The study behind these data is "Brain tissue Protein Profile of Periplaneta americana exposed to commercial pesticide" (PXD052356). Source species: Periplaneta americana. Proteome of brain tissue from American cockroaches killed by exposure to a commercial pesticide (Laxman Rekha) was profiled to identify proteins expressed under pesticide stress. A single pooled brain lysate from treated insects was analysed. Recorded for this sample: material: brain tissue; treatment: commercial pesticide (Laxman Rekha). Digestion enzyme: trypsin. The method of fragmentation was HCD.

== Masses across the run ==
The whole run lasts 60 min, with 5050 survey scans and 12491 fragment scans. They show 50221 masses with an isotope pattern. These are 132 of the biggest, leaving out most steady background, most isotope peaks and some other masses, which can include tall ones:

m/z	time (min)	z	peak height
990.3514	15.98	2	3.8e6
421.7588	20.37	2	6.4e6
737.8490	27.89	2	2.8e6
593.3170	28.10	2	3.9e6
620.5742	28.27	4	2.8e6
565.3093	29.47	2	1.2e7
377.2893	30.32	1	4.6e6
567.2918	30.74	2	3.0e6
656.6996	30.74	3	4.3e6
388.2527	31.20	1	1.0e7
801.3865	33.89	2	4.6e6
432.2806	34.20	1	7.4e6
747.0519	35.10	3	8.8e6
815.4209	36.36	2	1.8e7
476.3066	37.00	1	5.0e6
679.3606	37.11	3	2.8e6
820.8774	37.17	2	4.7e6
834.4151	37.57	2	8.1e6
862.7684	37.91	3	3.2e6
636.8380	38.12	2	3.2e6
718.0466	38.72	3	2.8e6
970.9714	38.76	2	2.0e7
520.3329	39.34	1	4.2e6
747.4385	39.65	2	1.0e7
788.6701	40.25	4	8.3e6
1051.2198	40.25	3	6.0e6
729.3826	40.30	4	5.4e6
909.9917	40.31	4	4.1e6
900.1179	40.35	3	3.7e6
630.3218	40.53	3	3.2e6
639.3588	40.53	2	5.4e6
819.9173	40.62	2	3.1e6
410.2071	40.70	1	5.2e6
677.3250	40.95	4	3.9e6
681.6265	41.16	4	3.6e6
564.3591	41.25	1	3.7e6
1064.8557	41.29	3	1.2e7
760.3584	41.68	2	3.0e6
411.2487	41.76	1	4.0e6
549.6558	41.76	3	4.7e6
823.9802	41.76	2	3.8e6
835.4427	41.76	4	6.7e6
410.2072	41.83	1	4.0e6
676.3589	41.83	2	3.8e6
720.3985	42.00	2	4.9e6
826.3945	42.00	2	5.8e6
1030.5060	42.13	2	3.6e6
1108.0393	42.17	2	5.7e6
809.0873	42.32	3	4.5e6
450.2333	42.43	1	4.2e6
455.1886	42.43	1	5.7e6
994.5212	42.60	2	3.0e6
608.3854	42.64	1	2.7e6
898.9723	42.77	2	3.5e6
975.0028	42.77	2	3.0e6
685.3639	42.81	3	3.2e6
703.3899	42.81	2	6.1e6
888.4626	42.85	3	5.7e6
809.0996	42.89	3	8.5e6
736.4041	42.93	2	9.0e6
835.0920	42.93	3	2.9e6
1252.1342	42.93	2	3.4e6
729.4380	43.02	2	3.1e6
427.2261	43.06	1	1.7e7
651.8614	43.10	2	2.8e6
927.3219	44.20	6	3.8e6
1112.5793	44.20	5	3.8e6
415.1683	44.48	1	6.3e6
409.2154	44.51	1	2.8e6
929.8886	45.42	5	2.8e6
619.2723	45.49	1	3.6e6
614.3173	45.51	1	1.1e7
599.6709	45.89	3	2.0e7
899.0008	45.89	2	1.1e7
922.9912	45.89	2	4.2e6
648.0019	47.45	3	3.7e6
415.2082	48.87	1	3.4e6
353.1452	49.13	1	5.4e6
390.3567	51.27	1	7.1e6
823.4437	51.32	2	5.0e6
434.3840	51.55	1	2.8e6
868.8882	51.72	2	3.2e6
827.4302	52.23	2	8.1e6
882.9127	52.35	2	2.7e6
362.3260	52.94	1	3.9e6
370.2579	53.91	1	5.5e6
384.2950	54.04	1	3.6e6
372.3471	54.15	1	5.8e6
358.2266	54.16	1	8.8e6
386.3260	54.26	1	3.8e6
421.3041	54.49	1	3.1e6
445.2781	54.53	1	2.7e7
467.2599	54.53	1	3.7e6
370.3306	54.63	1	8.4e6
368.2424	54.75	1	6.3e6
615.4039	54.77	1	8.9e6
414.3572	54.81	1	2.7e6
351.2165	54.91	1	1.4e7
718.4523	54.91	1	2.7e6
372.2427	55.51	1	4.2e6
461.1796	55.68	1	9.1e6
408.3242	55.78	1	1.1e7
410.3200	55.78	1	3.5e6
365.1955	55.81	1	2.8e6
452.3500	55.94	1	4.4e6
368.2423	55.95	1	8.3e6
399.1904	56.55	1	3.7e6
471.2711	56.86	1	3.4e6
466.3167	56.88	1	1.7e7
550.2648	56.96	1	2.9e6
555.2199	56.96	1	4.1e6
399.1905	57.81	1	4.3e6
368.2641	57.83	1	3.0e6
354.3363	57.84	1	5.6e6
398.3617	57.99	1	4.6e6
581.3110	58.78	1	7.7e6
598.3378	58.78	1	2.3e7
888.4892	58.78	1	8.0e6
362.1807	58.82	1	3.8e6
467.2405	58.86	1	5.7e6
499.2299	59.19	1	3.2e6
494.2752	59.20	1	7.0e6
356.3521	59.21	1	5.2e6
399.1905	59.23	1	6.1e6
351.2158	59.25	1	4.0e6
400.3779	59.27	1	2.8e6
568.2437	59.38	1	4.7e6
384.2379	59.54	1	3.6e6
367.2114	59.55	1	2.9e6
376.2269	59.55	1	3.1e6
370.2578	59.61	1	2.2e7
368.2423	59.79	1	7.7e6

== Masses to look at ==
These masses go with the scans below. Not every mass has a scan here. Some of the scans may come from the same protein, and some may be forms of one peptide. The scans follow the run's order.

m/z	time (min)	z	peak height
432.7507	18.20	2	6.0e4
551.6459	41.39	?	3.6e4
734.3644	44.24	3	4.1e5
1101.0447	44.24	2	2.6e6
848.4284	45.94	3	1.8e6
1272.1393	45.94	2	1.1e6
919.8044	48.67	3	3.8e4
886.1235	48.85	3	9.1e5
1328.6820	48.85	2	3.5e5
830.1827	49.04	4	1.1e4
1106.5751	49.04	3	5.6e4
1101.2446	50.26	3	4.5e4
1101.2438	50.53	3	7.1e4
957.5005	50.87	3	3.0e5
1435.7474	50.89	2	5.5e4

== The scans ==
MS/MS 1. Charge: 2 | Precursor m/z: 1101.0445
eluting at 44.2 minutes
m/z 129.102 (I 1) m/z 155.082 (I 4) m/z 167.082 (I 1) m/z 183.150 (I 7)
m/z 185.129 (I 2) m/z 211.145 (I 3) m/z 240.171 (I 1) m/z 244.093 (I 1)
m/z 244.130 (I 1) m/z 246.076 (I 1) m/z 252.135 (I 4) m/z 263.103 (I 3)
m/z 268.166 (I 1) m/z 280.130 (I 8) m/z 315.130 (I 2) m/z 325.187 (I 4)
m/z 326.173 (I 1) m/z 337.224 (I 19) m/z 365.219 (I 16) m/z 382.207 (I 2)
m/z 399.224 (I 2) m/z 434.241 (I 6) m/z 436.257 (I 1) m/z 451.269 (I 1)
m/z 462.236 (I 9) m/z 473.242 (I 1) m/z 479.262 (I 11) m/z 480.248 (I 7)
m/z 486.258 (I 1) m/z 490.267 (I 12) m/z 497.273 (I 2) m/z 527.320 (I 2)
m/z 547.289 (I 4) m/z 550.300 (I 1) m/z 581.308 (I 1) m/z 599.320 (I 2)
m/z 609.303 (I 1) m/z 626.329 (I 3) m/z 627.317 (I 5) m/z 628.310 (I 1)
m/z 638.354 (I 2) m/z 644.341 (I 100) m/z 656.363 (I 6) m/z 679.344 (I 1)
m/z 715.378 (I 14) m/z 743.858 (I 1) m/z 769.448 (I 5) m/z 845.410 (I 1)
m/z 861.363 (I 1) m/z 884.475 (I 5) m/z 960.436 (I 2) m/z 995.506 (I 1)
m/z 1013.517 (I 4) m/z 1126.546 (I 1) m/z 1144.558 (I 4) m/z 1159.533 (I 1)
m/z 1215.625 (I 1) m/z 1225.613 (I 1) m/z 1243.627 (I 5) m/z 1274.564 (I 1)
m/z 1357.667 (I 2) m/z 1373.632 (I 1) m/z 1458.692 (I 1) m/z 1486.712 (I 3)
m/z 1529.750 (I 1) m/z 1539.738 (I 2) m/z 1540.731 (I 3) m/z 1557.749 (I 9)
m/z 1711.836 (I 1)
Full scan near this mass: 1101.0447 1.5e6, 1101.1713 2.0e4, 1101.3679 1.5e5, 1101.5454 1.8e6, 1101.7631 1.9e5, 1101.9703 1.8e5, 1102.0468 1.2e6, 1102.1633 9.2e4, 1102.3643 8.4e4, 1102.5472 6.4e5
Ion assignments: 280.130 is y2 +NF | 490.267 is y4 +PI | 547.289 is y5 +G | 644.341 is y6 +P | 715.378 is y7 +A | 185.129 is b2 +LA | 399.224 is b4 +VD | 527.320 is b5 +K | 656.363 is b6 +E | 769.448 is b7 +L | 884.475 is b8 +D | 1013.517 is b9 +E | 1144.558 is b10 +M | 1243.627 is b11 +V | 1357.667 is b12 +N | 679.344 is b12(2+) | 1486.712 is b13 +E | 743.858 is b13(2+) | 1557.749 is b14 +A | 1711.836 is b16 +PG | 263.103 is y2-17 | 473.242 is y4-17 | 627.317 is y6-17 | 638.354 is b6-18 | 995.506 is b9-18 | 1126.546 is b10-18 | 1225.613 is b11-18 | 1539.738 is b14-18 | 1540.731 is b14-17 | 1215.625 is a11 | 1529.750 is a14 | 155.082 is int(PG) | 183.150 is int(PI-28) | 211.145 is int(PI) | 244.093 is int(NE) | 244.130 is int(DK) | 252.135 is int(PGP) | 268.166 is int(GPI) | 315.130 is int(NEA) | 325.187 is int(PIN) | 365.219 is int(PGPI) | 382.207 is int(GPIN) | 479.262 is int(PGPIN) | 486.258 is int(DKEL)
Call: LAVDKELDEMVNEAPGPINF - 0.99

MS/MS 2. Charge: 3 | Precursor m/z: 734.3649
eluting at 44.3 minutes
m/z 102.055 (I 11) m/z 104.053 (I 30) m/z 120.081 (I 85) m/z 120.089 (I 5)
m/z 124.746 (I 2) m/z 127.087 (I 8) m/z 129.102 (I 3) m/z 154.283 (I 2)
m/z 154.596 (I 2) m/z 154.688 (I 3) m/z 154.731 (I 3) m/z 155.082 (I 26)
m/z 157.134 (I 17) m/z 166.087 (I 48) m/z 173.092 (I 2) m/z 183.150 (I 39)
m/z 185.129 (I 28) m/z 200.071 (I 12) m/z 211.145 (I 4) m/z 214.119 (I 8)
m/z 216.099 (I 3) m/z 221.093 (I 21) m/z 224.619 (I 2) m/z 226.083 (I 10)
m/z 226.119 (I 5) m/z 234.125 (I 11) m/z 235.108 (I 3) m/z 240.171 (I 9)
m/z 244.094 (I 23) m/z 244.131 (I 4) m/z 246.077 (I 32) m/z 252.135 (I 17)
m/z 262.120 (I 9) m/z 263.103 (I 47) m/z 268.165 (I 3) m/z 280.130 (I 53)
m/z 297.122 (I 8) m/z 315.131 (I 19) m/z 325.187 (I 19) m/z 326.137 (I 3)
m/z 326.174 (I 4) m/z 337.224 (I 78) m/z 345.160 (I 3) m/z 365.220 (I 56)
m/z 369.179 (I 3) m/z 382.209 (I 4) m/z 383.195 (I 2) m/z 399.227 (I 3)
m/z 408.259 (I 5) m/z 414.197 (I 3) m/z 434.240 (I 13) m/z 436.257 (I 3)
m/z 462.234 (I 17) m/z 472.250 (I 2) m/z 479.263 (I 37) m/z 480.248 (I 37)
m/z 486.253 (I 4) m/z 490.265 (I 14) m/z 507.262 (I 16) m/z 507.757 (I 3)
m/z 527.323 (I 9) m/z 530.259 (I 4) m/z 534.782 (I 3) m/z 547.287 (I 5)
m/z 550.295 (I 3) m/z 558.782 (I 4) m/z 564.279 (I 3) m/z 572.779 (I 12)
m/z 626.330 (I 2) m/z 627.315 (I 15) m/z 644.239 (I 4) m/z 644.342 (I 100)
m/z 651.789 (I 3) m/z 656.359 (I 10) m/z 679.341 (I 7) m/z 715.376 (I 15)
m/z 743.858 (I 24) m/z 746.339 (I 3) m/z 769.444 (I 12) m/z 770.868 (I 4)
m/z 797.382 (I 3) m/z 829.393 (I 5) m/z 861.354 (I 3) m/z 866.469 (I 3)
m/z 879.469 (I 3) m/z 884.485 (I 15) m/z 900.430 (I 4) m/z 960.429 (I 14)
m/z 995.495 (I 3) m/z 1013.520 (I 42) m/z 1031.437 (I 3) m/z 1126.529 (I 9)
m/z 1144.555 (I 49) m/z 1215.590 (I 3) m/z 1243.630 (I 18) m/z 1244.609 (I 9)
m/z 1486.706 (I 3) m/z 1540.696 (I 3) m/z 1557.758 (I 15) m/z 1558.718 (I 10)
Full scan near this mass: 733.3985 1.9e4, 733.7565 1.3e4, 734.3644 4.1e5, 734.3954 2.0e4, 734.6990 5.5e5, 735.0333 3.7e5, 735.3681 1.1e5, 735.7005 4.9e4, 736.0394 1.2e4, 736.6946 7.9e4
The same neutral mass as scan 1, at another charge and at about the same time. Shared peaks include that scan's b13, b13(2+), b14, y2, y4, y5, y6 and y7.
Ion assignments: 166.087 is y1 +F | 280.130 is y2 +N | 490.265 is y4 +PI | 547.287 is y5 +G | 644.342 is y6 +P | 715.376 is y7 +A | 185.129 is b2 +LA | 399.227 is b4 +VD | 527.323 is b5 +K | 656.359 is b6 +E | 769.444 is b7 +L | 884.485 is b8 +D | 1013.520 is b9 +E | 507.262 is b9(2+) | 1144.555 is b10 +M | 572.779 is b10(2+) | 1243.630 is b11 +V | 679.341 is b12(2+) +N | 1486.706 is b13 +E | 743.858 is b13(2+) | 1557.758 is b14 +A | 262.120 is y2-18 | 263.103 is y2-17 | 530.259 is y5-17 | 627.315 is y6-17 | 866.469 is b8-18 | 995.495 is b9-18 | 1126.529 is b10-18 | 564.279 is b10-17(2+) | 1540.696 is b14-17 | 770.868 is b14-17(2+) | 157.134 is a2 | 127.087 is int(PG-28) | 155.082 is int(PG) | 183.150 is int(PI-28) | 211.145 is int(PI) | 214.119 is int(VN) | 216.099 is int(NE-28) | 226.083 is int(NE-18) | 226.119 is int(APG) | 244.094 is int(NE) | 244.131 is int(DK) | 252.135 is int(PGP) | 268.165 is int(GPI) | 297.122 is int(NEA-18) | 315.131 is int(NEA) | 325.187 is int(PIN) | 345.160 is int(MVN) | 365.220 is int(PGPI) | 382.209 is int(GPIN) | 414.197 is int(VNEA) | 479.263 is int(PGPIN) | 486.253 is int(DKEL) | 102.055 is Imm-E | 104.053 is Imm-M | 120.081 is Imm-F
Call: LAVDKELDEMVNEAPGPINF - 0.99

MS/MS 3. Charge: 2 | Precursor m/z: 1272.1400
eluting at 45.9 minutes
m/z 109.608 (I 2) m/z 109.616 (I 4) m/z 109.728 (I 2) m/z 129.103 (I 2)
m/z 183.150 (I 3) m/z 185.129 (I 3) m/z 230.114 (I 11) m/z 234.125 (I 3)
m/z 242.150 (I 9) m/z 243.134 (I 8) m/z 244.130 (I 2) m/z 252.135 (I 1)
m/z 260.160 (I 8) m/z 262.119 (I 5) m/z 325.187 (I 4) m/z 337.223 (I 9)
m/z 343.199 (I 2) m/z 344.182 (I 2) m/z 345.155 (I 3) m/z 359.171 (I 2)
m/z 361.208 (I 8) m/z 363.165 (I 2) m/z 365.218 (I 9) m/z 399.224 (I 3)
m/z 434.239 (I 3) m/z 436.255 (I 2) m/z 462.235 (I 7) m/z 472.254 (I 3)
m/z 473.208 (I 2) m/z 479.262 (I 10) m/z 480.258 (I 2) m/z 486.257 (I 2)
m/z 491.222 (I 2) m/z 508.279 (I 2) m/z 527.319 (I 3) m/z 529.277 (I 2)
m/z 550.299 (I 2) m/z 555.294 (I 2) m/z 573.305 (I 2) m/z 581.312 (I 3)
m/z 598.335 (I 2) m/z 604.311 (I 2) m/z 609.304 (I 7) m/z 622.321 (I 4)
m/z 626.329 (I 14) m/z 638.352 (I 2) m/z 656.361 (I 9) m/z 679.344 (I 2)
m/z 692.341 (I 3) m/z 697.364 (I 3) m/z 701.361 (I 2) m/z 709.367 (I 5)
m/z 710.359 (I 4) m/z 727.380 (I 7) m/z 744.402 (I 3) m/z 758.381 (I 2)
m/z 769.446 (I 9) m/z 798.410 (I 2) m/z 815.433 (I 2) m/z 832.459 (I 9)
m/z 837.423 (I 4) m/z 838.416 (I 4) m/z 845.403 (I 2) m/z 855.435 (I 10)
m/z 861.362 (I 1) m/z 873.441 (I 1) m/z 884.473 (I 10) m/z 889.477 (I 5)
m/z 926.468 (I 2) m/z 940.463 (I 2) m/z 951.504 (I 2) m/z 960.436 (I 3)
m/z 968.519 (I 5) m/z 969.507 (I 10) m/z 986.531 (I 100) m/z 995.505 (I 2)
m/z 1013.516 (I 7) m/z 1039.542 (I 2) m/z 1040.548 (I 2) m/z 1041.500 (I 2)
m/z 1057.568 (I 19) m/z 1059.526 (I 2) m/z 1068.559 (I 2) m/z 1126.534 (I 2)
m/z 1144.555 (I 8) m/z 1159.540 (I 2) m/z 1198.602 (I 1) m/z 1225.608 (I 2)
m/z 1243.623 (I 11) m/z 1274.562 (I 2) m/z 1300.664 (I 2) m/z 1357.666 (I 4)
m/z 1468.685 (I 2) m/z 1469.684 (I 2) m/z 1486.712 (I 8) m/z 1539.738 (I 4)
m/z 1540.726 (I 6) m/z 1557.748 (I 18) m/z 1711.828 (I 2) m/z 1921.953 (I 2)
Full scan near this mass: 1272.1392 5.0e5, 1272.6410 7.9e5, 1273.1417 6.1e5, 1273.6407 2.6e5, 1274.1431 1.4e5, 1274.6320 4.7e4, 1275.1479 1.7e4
Against scan 1, the neutral mass is about 342.19 Da heavier. The peaks in common include scan 1's b9, b10, b11, b12, b12(2+), b13, b14 and b16. Moved by the same mass: that scan's y2 to 622.321 (y5 here), y4 to 832.459 (y7 here), y5 to 889.477 (y8 here), y6 to 986.531 (y9 here), y7 to 1057.568 (y10 here).
Ion assignments: 260.160 is y2 +QL | 361.208 is y3 +T | 508.279 is y4 +F | 622.321 is y5 +N | 832.459 is y7 +PI | 889.477 is y8 +G | 986.531 is y9 +P | 1057.568 is y10 +A | 1300.664 is y12 +NE | 185.129 is b2 +LA | 399.224 is b4 +VD | 527.319 is b5 +K | 656.361 is b6 +E | 769.446 is b7 +L | 884.473 is b8 +D | 1013.516 is b9 +E | 1144.555 is b10 +M | 1243.623 is b11 +V | 1357.666 is b12 +N | 679.344 is b12(2+) | 1486.712 is b13 +E | 1557.748 is b14 +A | 1711.828 is b16 +PG | 1921.953 is b18 +PI | 242.150 is y2-18 | 243.134 is y2-17 | 343.199 is y3-18 | 344.182 is y3-17 | 604.311 is y5-18 | 815.433 is y7-17 | 968.519 is y9-18 | 969.507 is y9-17 | 1040.548 is y10-17 | 638.352 is b6-18 | 995.505 is b9-18 | 1225.608 is b11-18 | 1469.684 is b13-17 | 1539.738 is b14-18 | 1540.726 is b14-17 | 230.114 is int(TQ) | 234.125 is int(NF-28) | 244.130 is int(DK) | 252.135 is int(PGP) | 262.119 is int(NF) | 325.187 is int(PIN) | 345.155 is int(NFT-18) | 363.165 is int(NFT) | 365.218 is int(PGPI) | 472.254 is int(PINF) | 479.262 is int(PGPIN) | 486.257 is int(DKEL) | 491.222 is int(NFTQ) | 573.305 is int(PINFT) | 626.329 is int(PGPINF) | 701.361 is int(PINFTQ)
Call: LAVDKELDEMVNEAPGPINFTQL - 0.99

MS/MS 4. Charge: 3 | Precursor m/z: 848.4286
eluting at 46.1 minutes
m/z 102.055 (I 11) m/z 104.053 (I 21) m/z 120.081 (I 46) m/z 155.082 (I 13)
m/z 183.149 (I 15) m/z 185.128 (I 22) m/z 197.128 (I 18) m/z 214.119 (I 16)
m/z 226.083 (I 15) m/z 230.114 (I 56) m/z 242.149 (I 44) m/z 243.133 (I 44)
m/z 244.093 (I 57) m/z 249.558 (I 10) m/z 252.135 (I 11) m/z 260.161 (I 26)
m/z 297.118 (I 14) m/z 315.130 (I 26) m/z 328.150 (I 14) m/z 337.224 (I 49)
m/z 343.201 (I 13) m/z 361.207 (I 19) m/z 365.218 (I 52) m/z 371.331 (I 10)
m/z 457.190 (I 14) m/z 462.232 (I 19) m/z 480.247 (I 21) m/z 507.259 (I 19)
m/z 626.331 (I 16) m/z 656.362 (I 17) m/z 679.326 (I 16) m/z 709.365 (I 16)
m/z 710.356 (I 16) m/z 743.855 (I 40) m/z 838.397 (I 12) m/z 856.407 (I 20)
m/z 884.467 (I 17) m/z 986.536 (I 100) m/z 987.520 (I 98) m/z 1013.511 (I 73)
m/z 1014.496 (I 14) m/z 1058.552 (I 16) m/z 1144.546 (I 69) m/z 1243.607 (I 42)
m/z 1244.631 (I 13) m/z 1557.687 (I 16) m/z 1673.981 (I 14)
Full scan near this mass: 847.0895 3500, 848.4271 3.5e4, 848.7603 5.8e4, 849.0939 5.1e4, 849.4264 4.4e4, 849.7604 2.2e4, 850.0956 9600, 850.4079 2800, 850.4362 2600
The same neutral mass as scan 3, in a different charge state and at about the same time. Shared peaks include scan 3's b6, b8, b9, b10, b11, y2, y3 and y9.
Ion assignments: 260.161 is y2 +QL | 361.207 is y3 +T | 986.536 is y9 | 185.128 is b2 +LA | 656.362 is b6 | 884.467 is b8 +LD | 1013.511 is b9 +E | 507.259 is b9(2+) | 1144.546 is b10 +M | 1243.607 is b11 +V | 679.326 is b12(2+) +N | 743.855 is b13(2+) +E | 856.407 is b16(2+) +APG | 242.149 is y2-18 | 243.133 is y2-17 | 343.201 is y3-18 | 155.082 is int(PG) | 214.119 is int(VN) | 226.083 is int(NE-18) | 230.114 is int(TQ) | 244.093 is int(NE) | 252.135 is int(PGP) | 297.118 is int(NEA-18) | 315.130 is int(NEA) | 365.218 is int(PGPI) | 626.331 is int(PGPINF) | 102.055 is Imm-E | 104.053 is Imm-M | 120.081 is Imm-F
Call: LAVDKELDEMVNEAPGPINFTQL - 0.99

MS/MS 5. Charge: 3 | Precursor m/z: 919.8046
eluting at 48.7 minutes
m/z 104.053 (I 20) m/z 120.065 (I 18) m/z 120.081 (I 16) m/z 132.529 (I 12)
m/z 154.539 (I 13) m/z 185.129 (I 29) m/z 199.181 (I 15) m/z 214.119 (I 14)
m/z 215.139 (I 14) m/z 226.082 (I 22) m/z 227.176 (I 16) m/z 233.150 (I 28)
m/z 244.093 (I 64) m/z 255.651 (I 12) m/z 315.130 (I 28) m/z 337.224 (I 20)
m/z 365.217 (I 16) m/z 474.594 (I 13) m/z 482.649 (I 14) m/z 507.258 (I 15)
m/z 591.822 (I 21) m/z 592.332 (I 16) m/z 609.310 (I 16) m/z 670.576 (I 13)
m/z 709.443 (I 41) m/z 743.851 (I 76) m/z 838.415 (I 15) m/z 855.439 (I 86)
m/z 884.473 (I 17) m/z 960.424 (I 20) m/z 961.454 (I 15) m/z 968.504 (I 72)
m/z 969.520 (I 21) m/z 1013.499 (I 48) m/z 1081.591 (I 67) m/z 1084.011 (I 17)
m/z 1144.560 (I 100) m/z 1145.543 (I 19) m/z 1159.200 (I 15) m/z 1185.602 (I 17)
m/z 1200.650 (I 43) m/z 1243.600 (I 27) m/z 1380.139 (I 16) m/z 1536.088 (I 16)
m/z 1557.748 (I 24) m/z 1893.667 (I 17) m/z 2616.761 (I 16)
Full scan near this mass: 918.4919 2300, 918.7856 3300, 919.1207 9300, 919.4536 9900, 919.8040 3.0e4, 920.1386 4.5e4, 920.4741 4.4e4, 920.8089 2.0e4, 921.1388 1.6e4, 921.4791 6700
Compared with scan 3, this peptide measures about 214.13 Da heavier. The peaks in common include that scan's b2, b8, b9, b10, b11 and b14. Moved by the same mass: scan 3's y9 to 1200.650 (y11 here).
Ion assignments: 120.065 is y1 +T | 233.150 is y2 +L | 1200.650 is y11 | 185.129 is b2 +LA | 884.473 is b8 | 1013.499 is b9 +E | 507.258 is b9(2+) | 1144.560 is b10 +M | 1243.600 is b11 +V | 743.851 is b13(2+) +NE | 1557.748 is b14 +A | 215.139 is y2-18 | 255.651 is b5-17(2+) | 315.130 is int(NEA) | 365.217 is int(PGPI) | 104.053 is Imm-M | 120.081 is Imm-F
Call: LAVDKELDEMVNEAPGPINFTQLLT - 0.90

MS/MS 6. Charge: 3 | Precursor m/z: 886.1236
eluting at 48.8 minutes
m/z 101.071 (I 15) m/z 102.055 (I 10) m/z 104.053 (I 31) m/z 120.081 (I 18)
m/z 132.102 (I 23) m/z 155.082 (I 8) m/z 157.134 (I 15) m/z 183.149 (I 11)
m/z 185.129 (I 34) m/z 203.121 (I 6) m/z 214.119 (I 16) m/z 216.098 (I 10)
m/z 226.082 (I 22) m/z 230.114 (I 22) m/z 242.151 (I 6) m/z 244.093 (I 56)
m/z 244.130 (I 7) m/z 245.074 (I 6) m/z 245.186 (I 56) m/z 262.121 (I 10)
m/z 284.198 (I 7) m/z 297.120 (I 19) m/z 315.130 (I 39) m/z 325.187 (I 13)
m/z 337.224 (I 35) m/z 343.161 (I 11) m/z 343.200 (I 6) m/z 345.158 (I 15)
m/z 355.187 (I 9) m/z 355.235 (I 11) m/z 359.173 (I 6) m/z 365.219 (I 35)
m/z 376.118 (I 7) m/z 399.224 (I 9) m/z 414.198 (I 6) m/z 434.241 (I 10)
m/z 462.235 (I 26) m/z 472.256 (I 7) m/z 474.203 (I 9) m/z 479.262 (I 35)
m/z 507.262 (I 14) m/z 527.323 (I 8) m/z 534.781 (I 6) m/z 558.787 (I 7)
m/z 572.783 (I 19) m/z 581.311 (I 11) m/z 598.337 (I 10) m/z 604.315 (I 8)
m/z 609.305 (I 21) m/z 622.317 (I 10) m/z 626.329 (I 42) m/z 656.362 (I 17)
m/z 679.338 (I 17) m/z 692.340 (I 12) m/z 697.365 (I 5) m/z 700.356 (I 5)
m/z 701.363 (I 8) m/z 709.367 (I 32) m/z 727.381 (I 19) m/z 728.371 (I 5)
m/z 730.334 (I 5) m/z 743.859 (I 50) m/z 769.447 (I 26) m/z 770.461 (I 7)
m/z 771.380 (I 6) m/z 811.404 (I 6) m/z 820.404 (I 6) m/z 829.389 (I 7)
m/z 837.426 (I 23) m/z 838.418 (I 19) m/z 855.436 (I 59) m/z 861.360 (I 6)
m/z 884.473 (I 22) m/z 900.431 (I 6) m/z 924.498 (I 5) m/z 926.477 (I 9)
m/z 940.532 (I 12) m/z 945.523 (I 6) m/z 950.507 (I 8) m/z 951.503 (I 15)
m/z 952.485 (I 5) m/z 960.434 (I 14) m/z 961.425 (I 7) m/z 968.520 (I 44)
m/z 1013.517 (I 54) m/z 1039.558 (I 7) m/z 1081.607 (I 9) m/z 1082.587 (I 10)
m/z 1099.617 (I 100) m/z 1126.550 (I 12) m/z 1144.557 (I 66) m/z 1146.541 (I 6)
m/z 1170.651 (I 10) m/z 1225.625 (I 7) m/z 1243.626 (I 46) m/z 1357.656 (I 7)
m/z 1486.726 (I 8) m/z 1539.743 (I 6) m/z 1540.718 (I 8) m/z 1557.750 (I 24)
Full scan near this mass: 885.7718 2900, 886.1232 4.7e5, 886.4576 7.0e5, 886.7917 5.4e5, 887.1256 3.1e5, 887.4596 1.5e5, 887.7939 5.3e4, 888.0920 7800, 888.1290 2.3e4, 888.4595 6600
Against scan 5, the neutral mass is about 101.04 Da lighter. The peaks in common include scan 5's b2, b8, b9, b9(2+), b10, b11, b13(2+) and b14. Shifted by that mass: that scan's y2 to 132.102 (y1 here), y11 to 1099.617 (y10 here).
Ion assignments: 132.102 is y1 +L | 245.186 is y2 +L | 1099.617 is y10 | 1170.651 is y11 +A | 185.129 is b2 +LA | 284.198 is b3 +V | 399.224 is b4 +D | 527.323 is b5 +K | 656.362 is b6 +E | 769.447 is b7 +L | 884.473 is b8 +D | 1013.517 is b9 +E | 507.262 is b9(2+) | 1144.557 is b10 +M | 572.783 is b10(2+) | 1243.626 is b11 +V | 622.317 is b11(2+) | 679.338 is b12(2+) +N | 743.859 is b13(2+) +E | 1557.750 is b14 +A | 355.235 is y3-18 | 1081.607 is y10-18 | 1082.587 is y10-17 | 1126.550 is b10-18 | 1225.625 is b11-18 | 1539.743 is b14-18 | 1540.718 is b14-17 | 952.485 is b18-18(2+) | 157.134 is a2 | 155.082 is int(PG) | 214.119 is int(VN) | 216.098 is int(NE-28) | 226.082 is int(NE-18) | 230.114 is int(TQ) | 242.151 is int(QL) | 244.093 is int(NE) | 244.130 is int(DK) | 262.121 is int(NF) | 297.120 is int(NEA-18) | 315.130 is int(NEA) | 325.187 is int(PIN) | 343.161 is int(VNE) | 343.200 is int(VDK) | 345.158 is int(MVN) | 365.219 is int(PGPI) | 376.118 is int(DEM) | 414.198 is int(VNEA) | 472.256 is int(PINF) | 474.203 is int(EMVN) | 479.262 is int(PGPIN) | 626.329 is int(PGPINF) | 701.363 is int(PINFTQ) | 101.071 is Imm-Q | 102.055 is Imm-E | 104.053 is Imm-M | 120.081 is Imm-F
Call: LAVDKELDEMVNEAPGPINFTQLL - 0.99

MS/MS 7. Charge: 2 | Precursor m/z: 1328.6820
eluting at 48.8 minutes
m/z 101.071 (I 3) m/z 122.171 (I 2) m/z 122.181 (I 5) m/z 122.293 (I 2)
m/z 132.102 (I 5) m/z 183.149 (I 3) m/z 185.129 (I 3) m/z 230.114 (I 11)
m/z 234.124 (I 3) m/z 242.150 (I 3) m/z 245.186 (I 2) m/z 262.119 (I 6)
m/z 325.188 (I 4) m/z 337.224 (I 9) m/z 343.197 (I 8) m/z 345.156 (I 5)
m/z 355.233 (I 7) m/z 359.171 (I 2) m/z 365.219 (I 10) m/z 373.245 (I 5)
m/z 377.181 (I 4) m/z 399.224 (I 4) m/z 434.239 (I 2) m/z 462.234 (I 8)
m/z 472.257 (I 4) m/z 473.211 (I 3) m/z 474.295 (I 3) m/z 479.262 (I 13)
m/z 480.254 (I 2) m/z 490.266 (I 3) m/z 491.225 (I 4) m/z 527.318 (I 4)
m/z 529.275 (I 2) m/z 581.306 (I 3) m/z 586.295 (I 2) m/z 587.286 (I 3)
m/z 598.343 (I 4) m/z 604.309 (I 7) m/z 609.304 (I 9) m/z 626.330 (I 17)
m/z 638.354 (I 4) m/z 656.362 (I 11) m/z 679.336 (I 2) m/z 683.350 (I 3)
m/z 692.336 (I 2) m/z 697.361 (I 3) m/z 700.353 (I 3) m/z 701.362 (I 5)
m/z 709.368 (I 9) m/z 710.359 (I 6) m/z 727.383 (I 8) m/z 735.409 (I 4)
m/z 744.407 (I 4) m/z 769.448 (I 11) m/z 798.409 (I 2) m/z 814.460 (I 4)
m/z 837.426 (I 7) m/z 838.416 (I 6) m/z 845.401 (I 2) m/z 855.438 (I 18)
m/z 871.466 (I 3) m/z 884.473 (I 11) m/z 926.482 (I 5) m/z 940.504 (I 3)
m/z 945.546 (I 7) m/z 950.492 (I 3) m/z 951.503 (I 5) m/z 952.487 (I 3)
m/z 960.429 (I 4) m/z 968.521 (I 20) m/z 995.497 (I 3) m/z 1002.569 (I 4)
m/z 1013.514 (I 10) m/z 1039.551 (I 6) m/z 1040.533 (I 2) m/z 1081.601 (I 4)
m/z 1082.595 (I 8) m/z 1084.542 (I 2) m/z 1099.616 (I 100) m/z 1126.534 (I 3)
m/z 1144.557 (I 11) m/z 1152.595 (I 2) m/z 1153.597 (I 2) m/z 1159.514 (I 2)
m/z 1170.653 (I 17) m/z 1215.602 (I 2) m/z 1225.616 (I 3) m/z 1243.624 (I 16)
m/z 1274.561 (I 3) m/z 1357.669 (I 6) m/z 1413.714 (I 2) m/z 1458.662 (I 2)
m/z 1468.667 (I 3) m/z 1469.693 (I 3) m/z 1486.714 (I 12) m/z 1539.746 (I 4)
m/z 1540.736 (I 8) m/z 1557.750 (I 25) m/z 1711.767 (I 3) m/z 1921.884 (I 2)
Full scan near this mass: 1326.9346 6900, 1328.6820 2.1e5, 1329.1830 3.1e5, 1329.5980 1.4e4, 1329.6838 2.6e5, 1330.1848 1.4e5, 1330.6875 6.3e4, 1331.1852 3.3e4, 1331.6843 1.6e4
Same neutral mass as scan 6, at another charge and at about the same time. Recurring here: scan 6's b10, b11, b12(2+), b14, y1, y2, y10 and y11.
Ion assignments: 132.102 is y1 +L | 245.186 is y2 +L | 373.245 is y3 +Q | 474.295 is y4 +T | 735.409 is y6 +NF | 945.546 is y8 +PI | 1002.569 is y9 +G | 1099.616 is y10 +P | 1170.653 is y11 +A | 185.129 is b2 +LA | 399.224 is b4 +VD | 527.318 is b5 +K | 656.362 is b6 +E | 769.448 is b7 +L | 884.473 is b8 +D | 1013.514 is b9 +E | 1144.557 is b10 +M | 1243.624 is b11 +V | 1357.669 is b12 +N | 679.336 is b12(2+) | 1486.714 is b13 +E | 1557.750 is b14 +A | 355.233 is y3-18 | 1081.601 is y10-18 | 1082.595 is y10-17 | 638.354 is b6-18 | 995.497 is b9-18 | 1126.534 is b10-18 | 1225.616 is b11-18 | 1469.693 is b13-17 | 1539.746 is b14-18 | 1540.736 is b14-17 | 952.487 is b18-18(2+) | 230.114 is int(TQ) | 234.124 is int(NF-28) | 242.150 is int(QL) | 262.119 is int(NF) | 325.188 is int(PIN) | 343.197 is int(VDK) | 359.171 is int(FTQ-18) | 365.219 is int(PGPI) | 377.181 is int(FTQ) | 472.257 is int(PINF) | 479.262 is int(PGPIN) | 490.266 is int(FTQL) | 491.225 is int(NFTQ) | 626.330 is int(PGPINF) | 701.362 is int(PINFTQ) | 101.071 is Imm-Q
Call: LAVDKELDEMVNEAPGPINFTQLL - 0.99

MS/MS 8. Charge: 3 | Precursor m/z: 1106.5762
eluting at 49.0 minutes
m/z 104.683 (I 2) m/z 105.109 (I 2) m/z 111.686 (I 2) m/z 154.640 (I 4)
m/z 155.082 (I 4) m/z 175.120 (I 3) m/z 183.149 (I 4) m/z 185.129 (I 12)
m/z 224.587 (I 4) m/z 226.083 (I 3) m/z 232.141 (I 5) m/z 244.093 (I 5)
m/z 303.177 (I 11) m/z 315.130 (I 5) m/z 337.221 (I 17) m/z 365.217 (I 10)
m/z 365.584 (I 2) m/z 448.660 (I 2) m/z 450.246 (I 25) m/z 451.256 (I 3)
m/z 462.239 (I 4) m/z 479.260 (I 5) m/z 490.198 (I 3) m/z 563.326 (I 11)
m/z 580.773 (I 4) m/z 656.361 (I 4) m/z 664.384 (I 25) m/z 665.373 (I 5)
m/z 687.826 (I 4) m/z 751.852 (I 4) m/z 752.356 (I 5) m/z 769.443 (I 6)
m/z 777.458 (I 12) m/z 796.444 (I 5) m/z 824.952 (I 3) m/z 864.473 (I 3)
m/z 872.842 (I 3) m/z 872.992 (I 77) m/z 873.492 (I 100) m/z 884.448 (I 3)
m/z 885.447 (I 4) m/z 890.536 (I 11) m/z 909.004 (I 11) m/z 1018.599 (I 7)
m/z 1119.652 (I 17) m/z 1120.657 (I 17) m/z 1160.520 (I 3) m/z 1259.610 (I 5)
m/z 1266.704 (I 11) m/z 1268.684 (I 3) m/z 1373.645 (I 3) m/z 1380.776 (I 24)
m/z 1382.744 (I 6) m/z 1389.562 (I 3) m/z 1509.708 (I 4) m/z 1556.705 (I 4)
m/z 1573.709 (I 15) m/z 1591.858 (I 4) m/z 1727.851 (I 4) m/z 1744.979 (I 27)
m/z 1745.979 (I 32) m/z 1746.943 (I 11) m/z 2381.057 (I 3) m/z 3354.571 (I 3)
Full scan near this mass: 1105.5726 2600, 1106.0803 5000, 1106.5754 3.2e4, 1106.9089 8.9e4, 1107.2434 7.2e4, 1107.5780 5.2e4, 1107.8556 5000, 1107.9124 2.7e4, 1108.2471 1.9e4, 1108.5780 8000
Against scan 7, this peptide measures about 661.36 Da heavier. Shared peaks include scan 7's b2, b6 and b7.
Ion assignments: 175.120 is y1 +R | 232.141 is y2 +G | 303.177 is y3 +A | 450.246 is y4 +F | 563.326 is y5 +L | 664.384 is y6 +T | 777.458 is y7 +L | 890.536 is y8 +L | 1018.599 is y9 +Q | 1119.652 is y10 +T | 1266.704 is y11 +F | 1380.776 is y12 +N | 1744.979 is y16 | 872.992 is y16(2+) | 185.129 is b2 +LA | 656.361 is b6 | 769.443 is b7 +L | 580.773 is b10(2+) +DEM[Oxidation] | 1259.610 is b11 +V | 1373.645 is b12 +N | 751.852 is b13(2+) +E | 864.473 is y16-17(2+) | 1556.705 is b14-17 | 155.082 is int(PG) | 226.083 is int(NE-18) | 244.093 is int(NE) | 315.130 is int(NEA) | 365.217 is int(PGPI) | 479.260 is int(PGPIN) | 490.198 is int(EM[Oxidation]VN) | 752.356 is b13(2+) 13C | 873.492 is y16(2+) 13C | 1120.657 is y10 13C | 1745.979 is y16 13C
Call: LAVDKELDEM[Oxidation]VNEAPGPINFTQLLTLFAGR - 0.99

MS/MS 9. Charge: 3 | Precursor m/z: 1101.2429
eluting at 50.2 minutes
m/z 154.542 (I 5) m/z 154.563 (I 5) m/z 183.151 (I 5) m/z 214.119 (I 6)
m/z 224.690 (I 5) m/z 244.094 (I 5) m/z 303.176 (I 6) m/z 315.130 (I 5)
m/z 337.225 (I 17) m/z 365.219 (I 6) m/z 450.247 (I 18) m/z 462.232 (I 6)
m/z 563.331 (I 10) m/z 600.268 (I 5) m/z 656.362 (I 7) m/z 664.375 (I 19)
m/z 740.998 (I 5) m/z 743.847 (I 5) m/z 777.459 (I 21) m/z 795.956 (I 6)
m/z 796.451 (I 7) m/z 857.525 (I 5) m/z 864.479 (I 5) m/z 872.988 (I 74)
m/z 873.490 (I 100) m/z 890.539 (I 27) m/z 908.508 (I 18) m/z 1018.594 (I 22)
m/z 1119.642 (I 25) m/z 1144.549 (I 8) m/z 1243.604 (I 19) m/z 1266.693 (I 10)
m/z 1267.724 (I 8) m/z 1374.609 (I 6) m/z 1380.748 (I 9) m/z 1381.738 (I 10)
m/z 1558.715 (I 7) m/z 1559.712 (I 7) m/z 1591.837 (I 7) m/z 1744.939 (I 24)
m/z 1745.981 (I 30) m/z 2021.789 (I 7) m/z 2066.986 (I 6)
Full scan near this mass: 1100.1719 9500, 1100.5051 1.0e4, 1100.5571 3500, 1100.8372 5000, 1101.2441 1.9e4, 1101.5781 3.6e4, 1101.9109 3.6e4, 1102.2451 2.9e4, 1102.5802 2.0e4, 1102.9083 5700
Compared with scan 8, the neutral mass is about 16.00 Da lighter. Recurring here: that scan's y5, y6, y7, y8, y9, y10, y12 and y16(2+). Moved by the same mass, divided by the ion's charge: scan 8's b11 to 1243.604, b13(2+) to 743.847.
Ion assignments: 303.176 is y3 +AGR | 450.247 is y4 +F | 563.331 is y5 +L | 664.375 is y6 +T | 777.459 is y7 +L | 890.539 is y8 +L | 1018.594 is y9 +Q | 1119.642 is y10 +T | 1380.748 is y12 +NF | 795.956 is y14(2+) +PI | 872.988 is y16(2+) +PG | 908.508 is y17(2+) +A | 656.362 is b6 | 1144.549 is b10 | 1243.604 is b11 +V | 743.847 is b13(2+) +NE | 864.479 is y16-17(2+) | 214.119 is int(VN) | 244.094 is int(NE) | 315.130 is int(NEA) | 365.219 is int(PGPI) | 796.451 is y14(2+) 13C | 873.490 is y16(2+) 13C
Call: LAVDKELDEMVNEAPGPINFTQLLTLFAGR - 0.99

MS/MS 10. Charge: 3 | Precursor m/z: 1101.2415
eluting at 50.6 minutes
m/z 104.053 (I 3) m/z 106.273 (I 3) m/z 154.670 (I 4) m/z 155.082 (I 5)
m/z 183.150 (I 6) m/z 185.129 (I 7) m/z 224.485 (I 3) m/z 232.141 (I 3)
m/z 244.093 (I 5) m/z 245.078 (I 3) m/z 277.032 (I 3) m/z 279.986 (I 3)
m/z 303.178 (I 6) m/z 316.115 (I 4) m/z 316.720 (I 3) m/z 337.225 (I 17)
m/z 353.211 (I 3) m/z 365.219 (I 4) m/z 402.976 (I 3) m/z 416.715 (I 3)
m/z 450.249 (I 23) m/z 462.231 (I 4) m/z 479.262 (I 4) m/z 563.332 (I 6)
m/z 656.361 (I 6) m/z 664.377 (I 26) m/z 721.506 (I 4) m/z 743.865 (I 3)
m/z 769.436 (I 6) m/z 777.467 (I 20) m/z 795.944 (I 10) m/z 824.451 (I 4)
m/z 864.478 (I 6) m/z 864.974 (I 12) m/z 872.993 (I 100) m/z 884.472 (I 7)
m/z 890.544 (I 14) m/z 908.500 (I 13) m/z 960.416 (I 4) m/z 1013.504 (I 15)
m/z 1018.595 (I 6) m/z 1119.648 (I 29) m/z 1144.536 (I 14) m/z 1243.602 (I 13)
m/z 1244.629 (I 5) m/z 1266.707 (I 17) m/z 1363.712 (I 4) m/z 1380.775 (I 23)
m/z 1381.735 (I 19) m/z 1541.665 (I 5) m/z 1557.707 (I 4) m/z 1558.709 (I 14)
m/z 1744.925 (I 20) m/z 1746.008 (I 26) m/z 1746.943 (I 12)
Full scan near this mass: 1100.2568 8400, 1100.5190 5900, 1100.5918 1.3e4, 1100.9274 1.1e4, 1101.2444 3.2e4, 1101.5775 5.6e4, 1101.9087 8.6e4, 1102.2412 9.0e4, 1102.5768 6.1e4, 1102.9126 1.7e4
Same precursor as scan 9 and at about the same time. Shared peaks include that scan's y7, y8, y9, y10, y12, y14(2+), y16(2+) and y17(2+).
Ion assignments: 232.141 is y2 +GR | 303.178 is y3 +A | 450.249 is y4 +F | 563.332 is y5 +L | 664.377 is y6 +T | 777.467 is y7 +L | 890.544 is y8 +L | 1018.595 is y9 +Q | 1119.648 is y10 +T | 1266.707 is y11 +F | 1380.775 is y12 +N | 795.944 is y14(2+) +PI | 824.451 is y15(2+) +G | 872.993 is y16(2+) +P | 908.500 is y17(2+) +A | 185.129 is b2 +LA | 656.361 is b6 | 769.436 is b7 +L | 884.472 is b8 +D | 1013.504 is b9 +E | 1144.536 is b10 +M | 1243.602 is b11 +V | 743.865 is b13(2+) +NE | 1363.712 is y12-17 | 864.478 is y16-17(2+) | 155.082 is int(PG) | 244.093 is int(NE) | 245.078 is int(DE) | 365.219 is int(PGPI) | 479.262 is int(PGPIN) | 104.053 is Imm-M | 864.974 is y16-17(2+) 13C
Call: LAVDKELDEMVNEAPGPINFTQLLTLFAGR - 0.99

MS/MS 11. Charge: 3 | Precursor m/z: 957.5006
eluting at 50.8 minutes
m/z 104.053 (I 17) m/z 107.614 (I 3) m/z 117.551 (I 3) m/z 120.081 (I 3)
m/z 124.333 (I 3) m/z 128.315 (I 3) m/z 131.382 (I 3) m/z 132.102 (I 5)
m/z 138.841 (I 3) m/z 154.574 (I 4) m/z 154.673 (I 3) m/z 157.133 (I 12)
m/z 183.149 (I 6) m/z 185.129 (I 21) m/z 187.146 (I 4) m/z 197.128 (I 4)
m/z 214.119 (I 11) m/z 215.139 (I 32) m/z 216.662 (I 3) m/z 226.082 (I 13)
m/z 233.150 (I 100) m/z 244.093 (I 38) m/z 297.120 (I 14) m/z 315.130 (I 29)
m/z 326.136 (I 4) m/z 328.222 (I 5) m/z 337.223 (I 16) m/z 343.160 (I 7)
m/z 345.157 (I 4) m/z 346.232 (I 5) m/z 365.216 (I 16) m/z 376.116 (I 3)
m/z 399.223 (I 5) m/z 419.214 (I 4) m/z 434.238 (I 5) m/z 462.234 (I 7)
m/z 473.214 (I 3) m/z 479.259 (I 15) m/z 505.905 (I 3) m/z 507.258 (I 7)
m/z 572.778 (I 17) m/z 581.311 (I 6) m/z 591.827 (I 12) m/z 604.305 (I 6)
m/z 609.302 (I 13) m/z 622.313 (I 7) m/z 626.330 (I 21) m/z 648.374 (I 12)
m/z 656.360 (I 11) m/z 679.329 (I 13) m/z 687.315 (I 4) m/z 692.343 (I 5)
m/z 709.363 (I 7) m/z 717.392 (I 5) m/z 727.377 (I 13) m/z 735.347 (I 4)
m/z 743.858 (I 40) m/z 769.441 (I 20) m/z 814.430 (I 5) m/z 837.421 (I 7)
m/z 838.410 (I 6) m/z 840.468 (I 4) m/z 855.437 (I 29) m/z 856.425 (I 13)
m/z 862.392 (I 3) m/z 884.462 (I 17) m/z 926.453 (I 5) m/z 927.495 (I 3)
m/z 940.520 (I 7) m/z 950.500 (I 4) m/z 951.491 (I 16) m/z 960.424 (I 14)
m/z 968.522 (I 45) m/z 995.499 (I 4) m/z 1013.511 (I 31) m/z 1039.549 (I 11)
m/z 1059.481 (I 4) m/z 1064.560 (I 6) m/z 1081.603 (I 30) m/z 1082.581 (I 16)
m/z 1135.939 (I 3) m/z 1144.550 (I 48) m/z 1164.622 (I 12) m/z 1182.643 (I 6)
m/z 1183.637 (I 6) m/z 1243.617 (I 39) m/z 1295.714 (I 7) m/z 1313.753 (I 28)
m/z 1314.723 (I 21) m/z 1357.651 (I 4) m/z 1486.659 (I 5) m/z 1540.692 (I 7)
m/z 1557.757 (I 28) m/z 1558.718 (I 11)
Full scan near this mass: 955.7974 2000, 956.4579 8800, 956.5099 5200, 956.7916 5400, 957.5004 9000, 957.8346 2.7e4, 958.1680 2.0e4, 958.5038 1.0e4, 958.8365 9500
Against scan 5, this peptide measures about 113.09 Da heavier. Shared peaks include scan 5's b2, b8, b9, b9(2+), b10, b11, b13(2+) and b14. Moved by the same mass: scan 5's y1 to 233.150 (y2 here), y2 to 346.232 (y3 here), y11 to 1313.753 (y12 here).
Ion assignments: 132.102 is y1 +L | 233.150 is y2 +T | 346.232 is y3 +L | 1313.753 is y12 | 185.129 is b2 +LA | 399.223 is b4 +VD | 656.360 is b6 +KE | 769.441 is b7 +L | 884.462 is b8 +D | 1013.511 is b9 +E | 507.258 is b9(2+) | 1144.550 is b10 +M | 572.778 is b10(2+) | 1243.617 is b11 +V | 622.313 is b11(2+) | 1357.651 is b12 +N | 679.329 is b12(2+) | 743.858 is b13(2+) +E | 1557.757 is b14 +A | 215.139 is y2-18 | 328.222 is y3-18 | 1295.714 is y12-18 | 995.499 is b9-18 | 735.347 is b13-17(2+) | 157.133 is a2 | 951.491 is parent-18(3+) | 214.119 is int(VN) | 226.082 is int(NE-18) | 244.093 is int(NE) | 297.120 is int(NEA-18) | 315.130 is int(NEA) | 343.160 is int(VNE) | 345.157 is int(MVN) | 365.216 is int(PGPI) | 376.116 is int(DEM) | 479.259 is int(PGPIN) | 626.330 is int(PGPINF) | 104.053 is Imm-M | 120.081 is Imm-F
Call: LAVDKELDEMVNEAPGPINFTQLLTL - 0.99

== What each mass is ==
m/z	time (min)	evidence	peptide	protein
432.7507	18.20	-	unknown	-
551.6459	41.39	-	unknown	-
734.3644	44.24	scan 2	LAVDKELDEMVNEAPGPINF	Putative Per a 8 allergen variant (A0A2P0XIZ1)
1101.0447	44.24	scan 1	LAVDKELDEMVNEAPGPINF	Putative Per a 8 allergen variant (A0A2P0XIZ1)
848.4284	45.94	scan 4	LAVDKELDEMVNEAPGPINFTQL	Putative Per a 8 allergen variant (A0A2P0XIZ1)
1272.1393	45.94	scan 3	LAVDKELDEMVNEAPGPINFTQL	Putative Per a 8 allergen variant (A0A2P0XIZ1)
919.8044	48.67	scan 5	LAVDKELDEMVNEAPGPINFTQLLT	Putative Per a 8 allergen variant (A0A2P0XIZ1)
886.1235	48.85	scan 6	LAVDKELDEMVNEAPGPINFTQLL	Putative Per a 8 allergen variant (A0A2P0XIZ1)
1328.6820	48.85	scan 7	LAVDKELDEMVNEAPGPINFTQLL	Putative Per a 8 allergen variant (A0A2P0XIZ1)
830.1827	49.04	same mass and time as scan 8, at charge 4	LAVDKELDEM[Oxidation]VNEAPGPINFTQLLTLFAGR	Putative Per a 8 allergen variant (A0A2P0XIZ1)
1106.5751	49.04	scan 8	LAVDKELDEM[Oxidation]VNEAPGPINFTQLLTLFAGR	Putative Per a 8 allergen variant (A0A2P0XIZ1)
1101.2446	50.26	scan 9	LAVDKELDEMVNEAPGPINFTQLLTLFAGR	Putative Per a 8 allergen variant (A0A2P0XIZ1)
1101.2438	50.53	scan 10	LAVDKELDEMVNEAPGPINFTQLLTLFAGR	Putative Per a 8 allergen variant (A0A2P0XIZ1)
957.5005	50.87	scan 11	LAVDKELDEMVNEAPGPINFTQLLTL	Putative Per a 8 allergen variant (A0A2P0XIZ1)
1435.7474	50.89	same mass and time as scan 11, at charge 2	LAVDKELDEMVNEAPGPINFTQLLTL	Putative Per a 8 allergen variant (A0A2P0XIZ1)

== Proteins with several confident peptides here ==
- Scans 1, 2, 3, 4, 5, 6, 7, 8, 9, 10 and 11: 6 peptides of Putative Per a 8 allergen variant (A0A2P0XIZ1). These scans cover residues 95-124 of its 208 residues.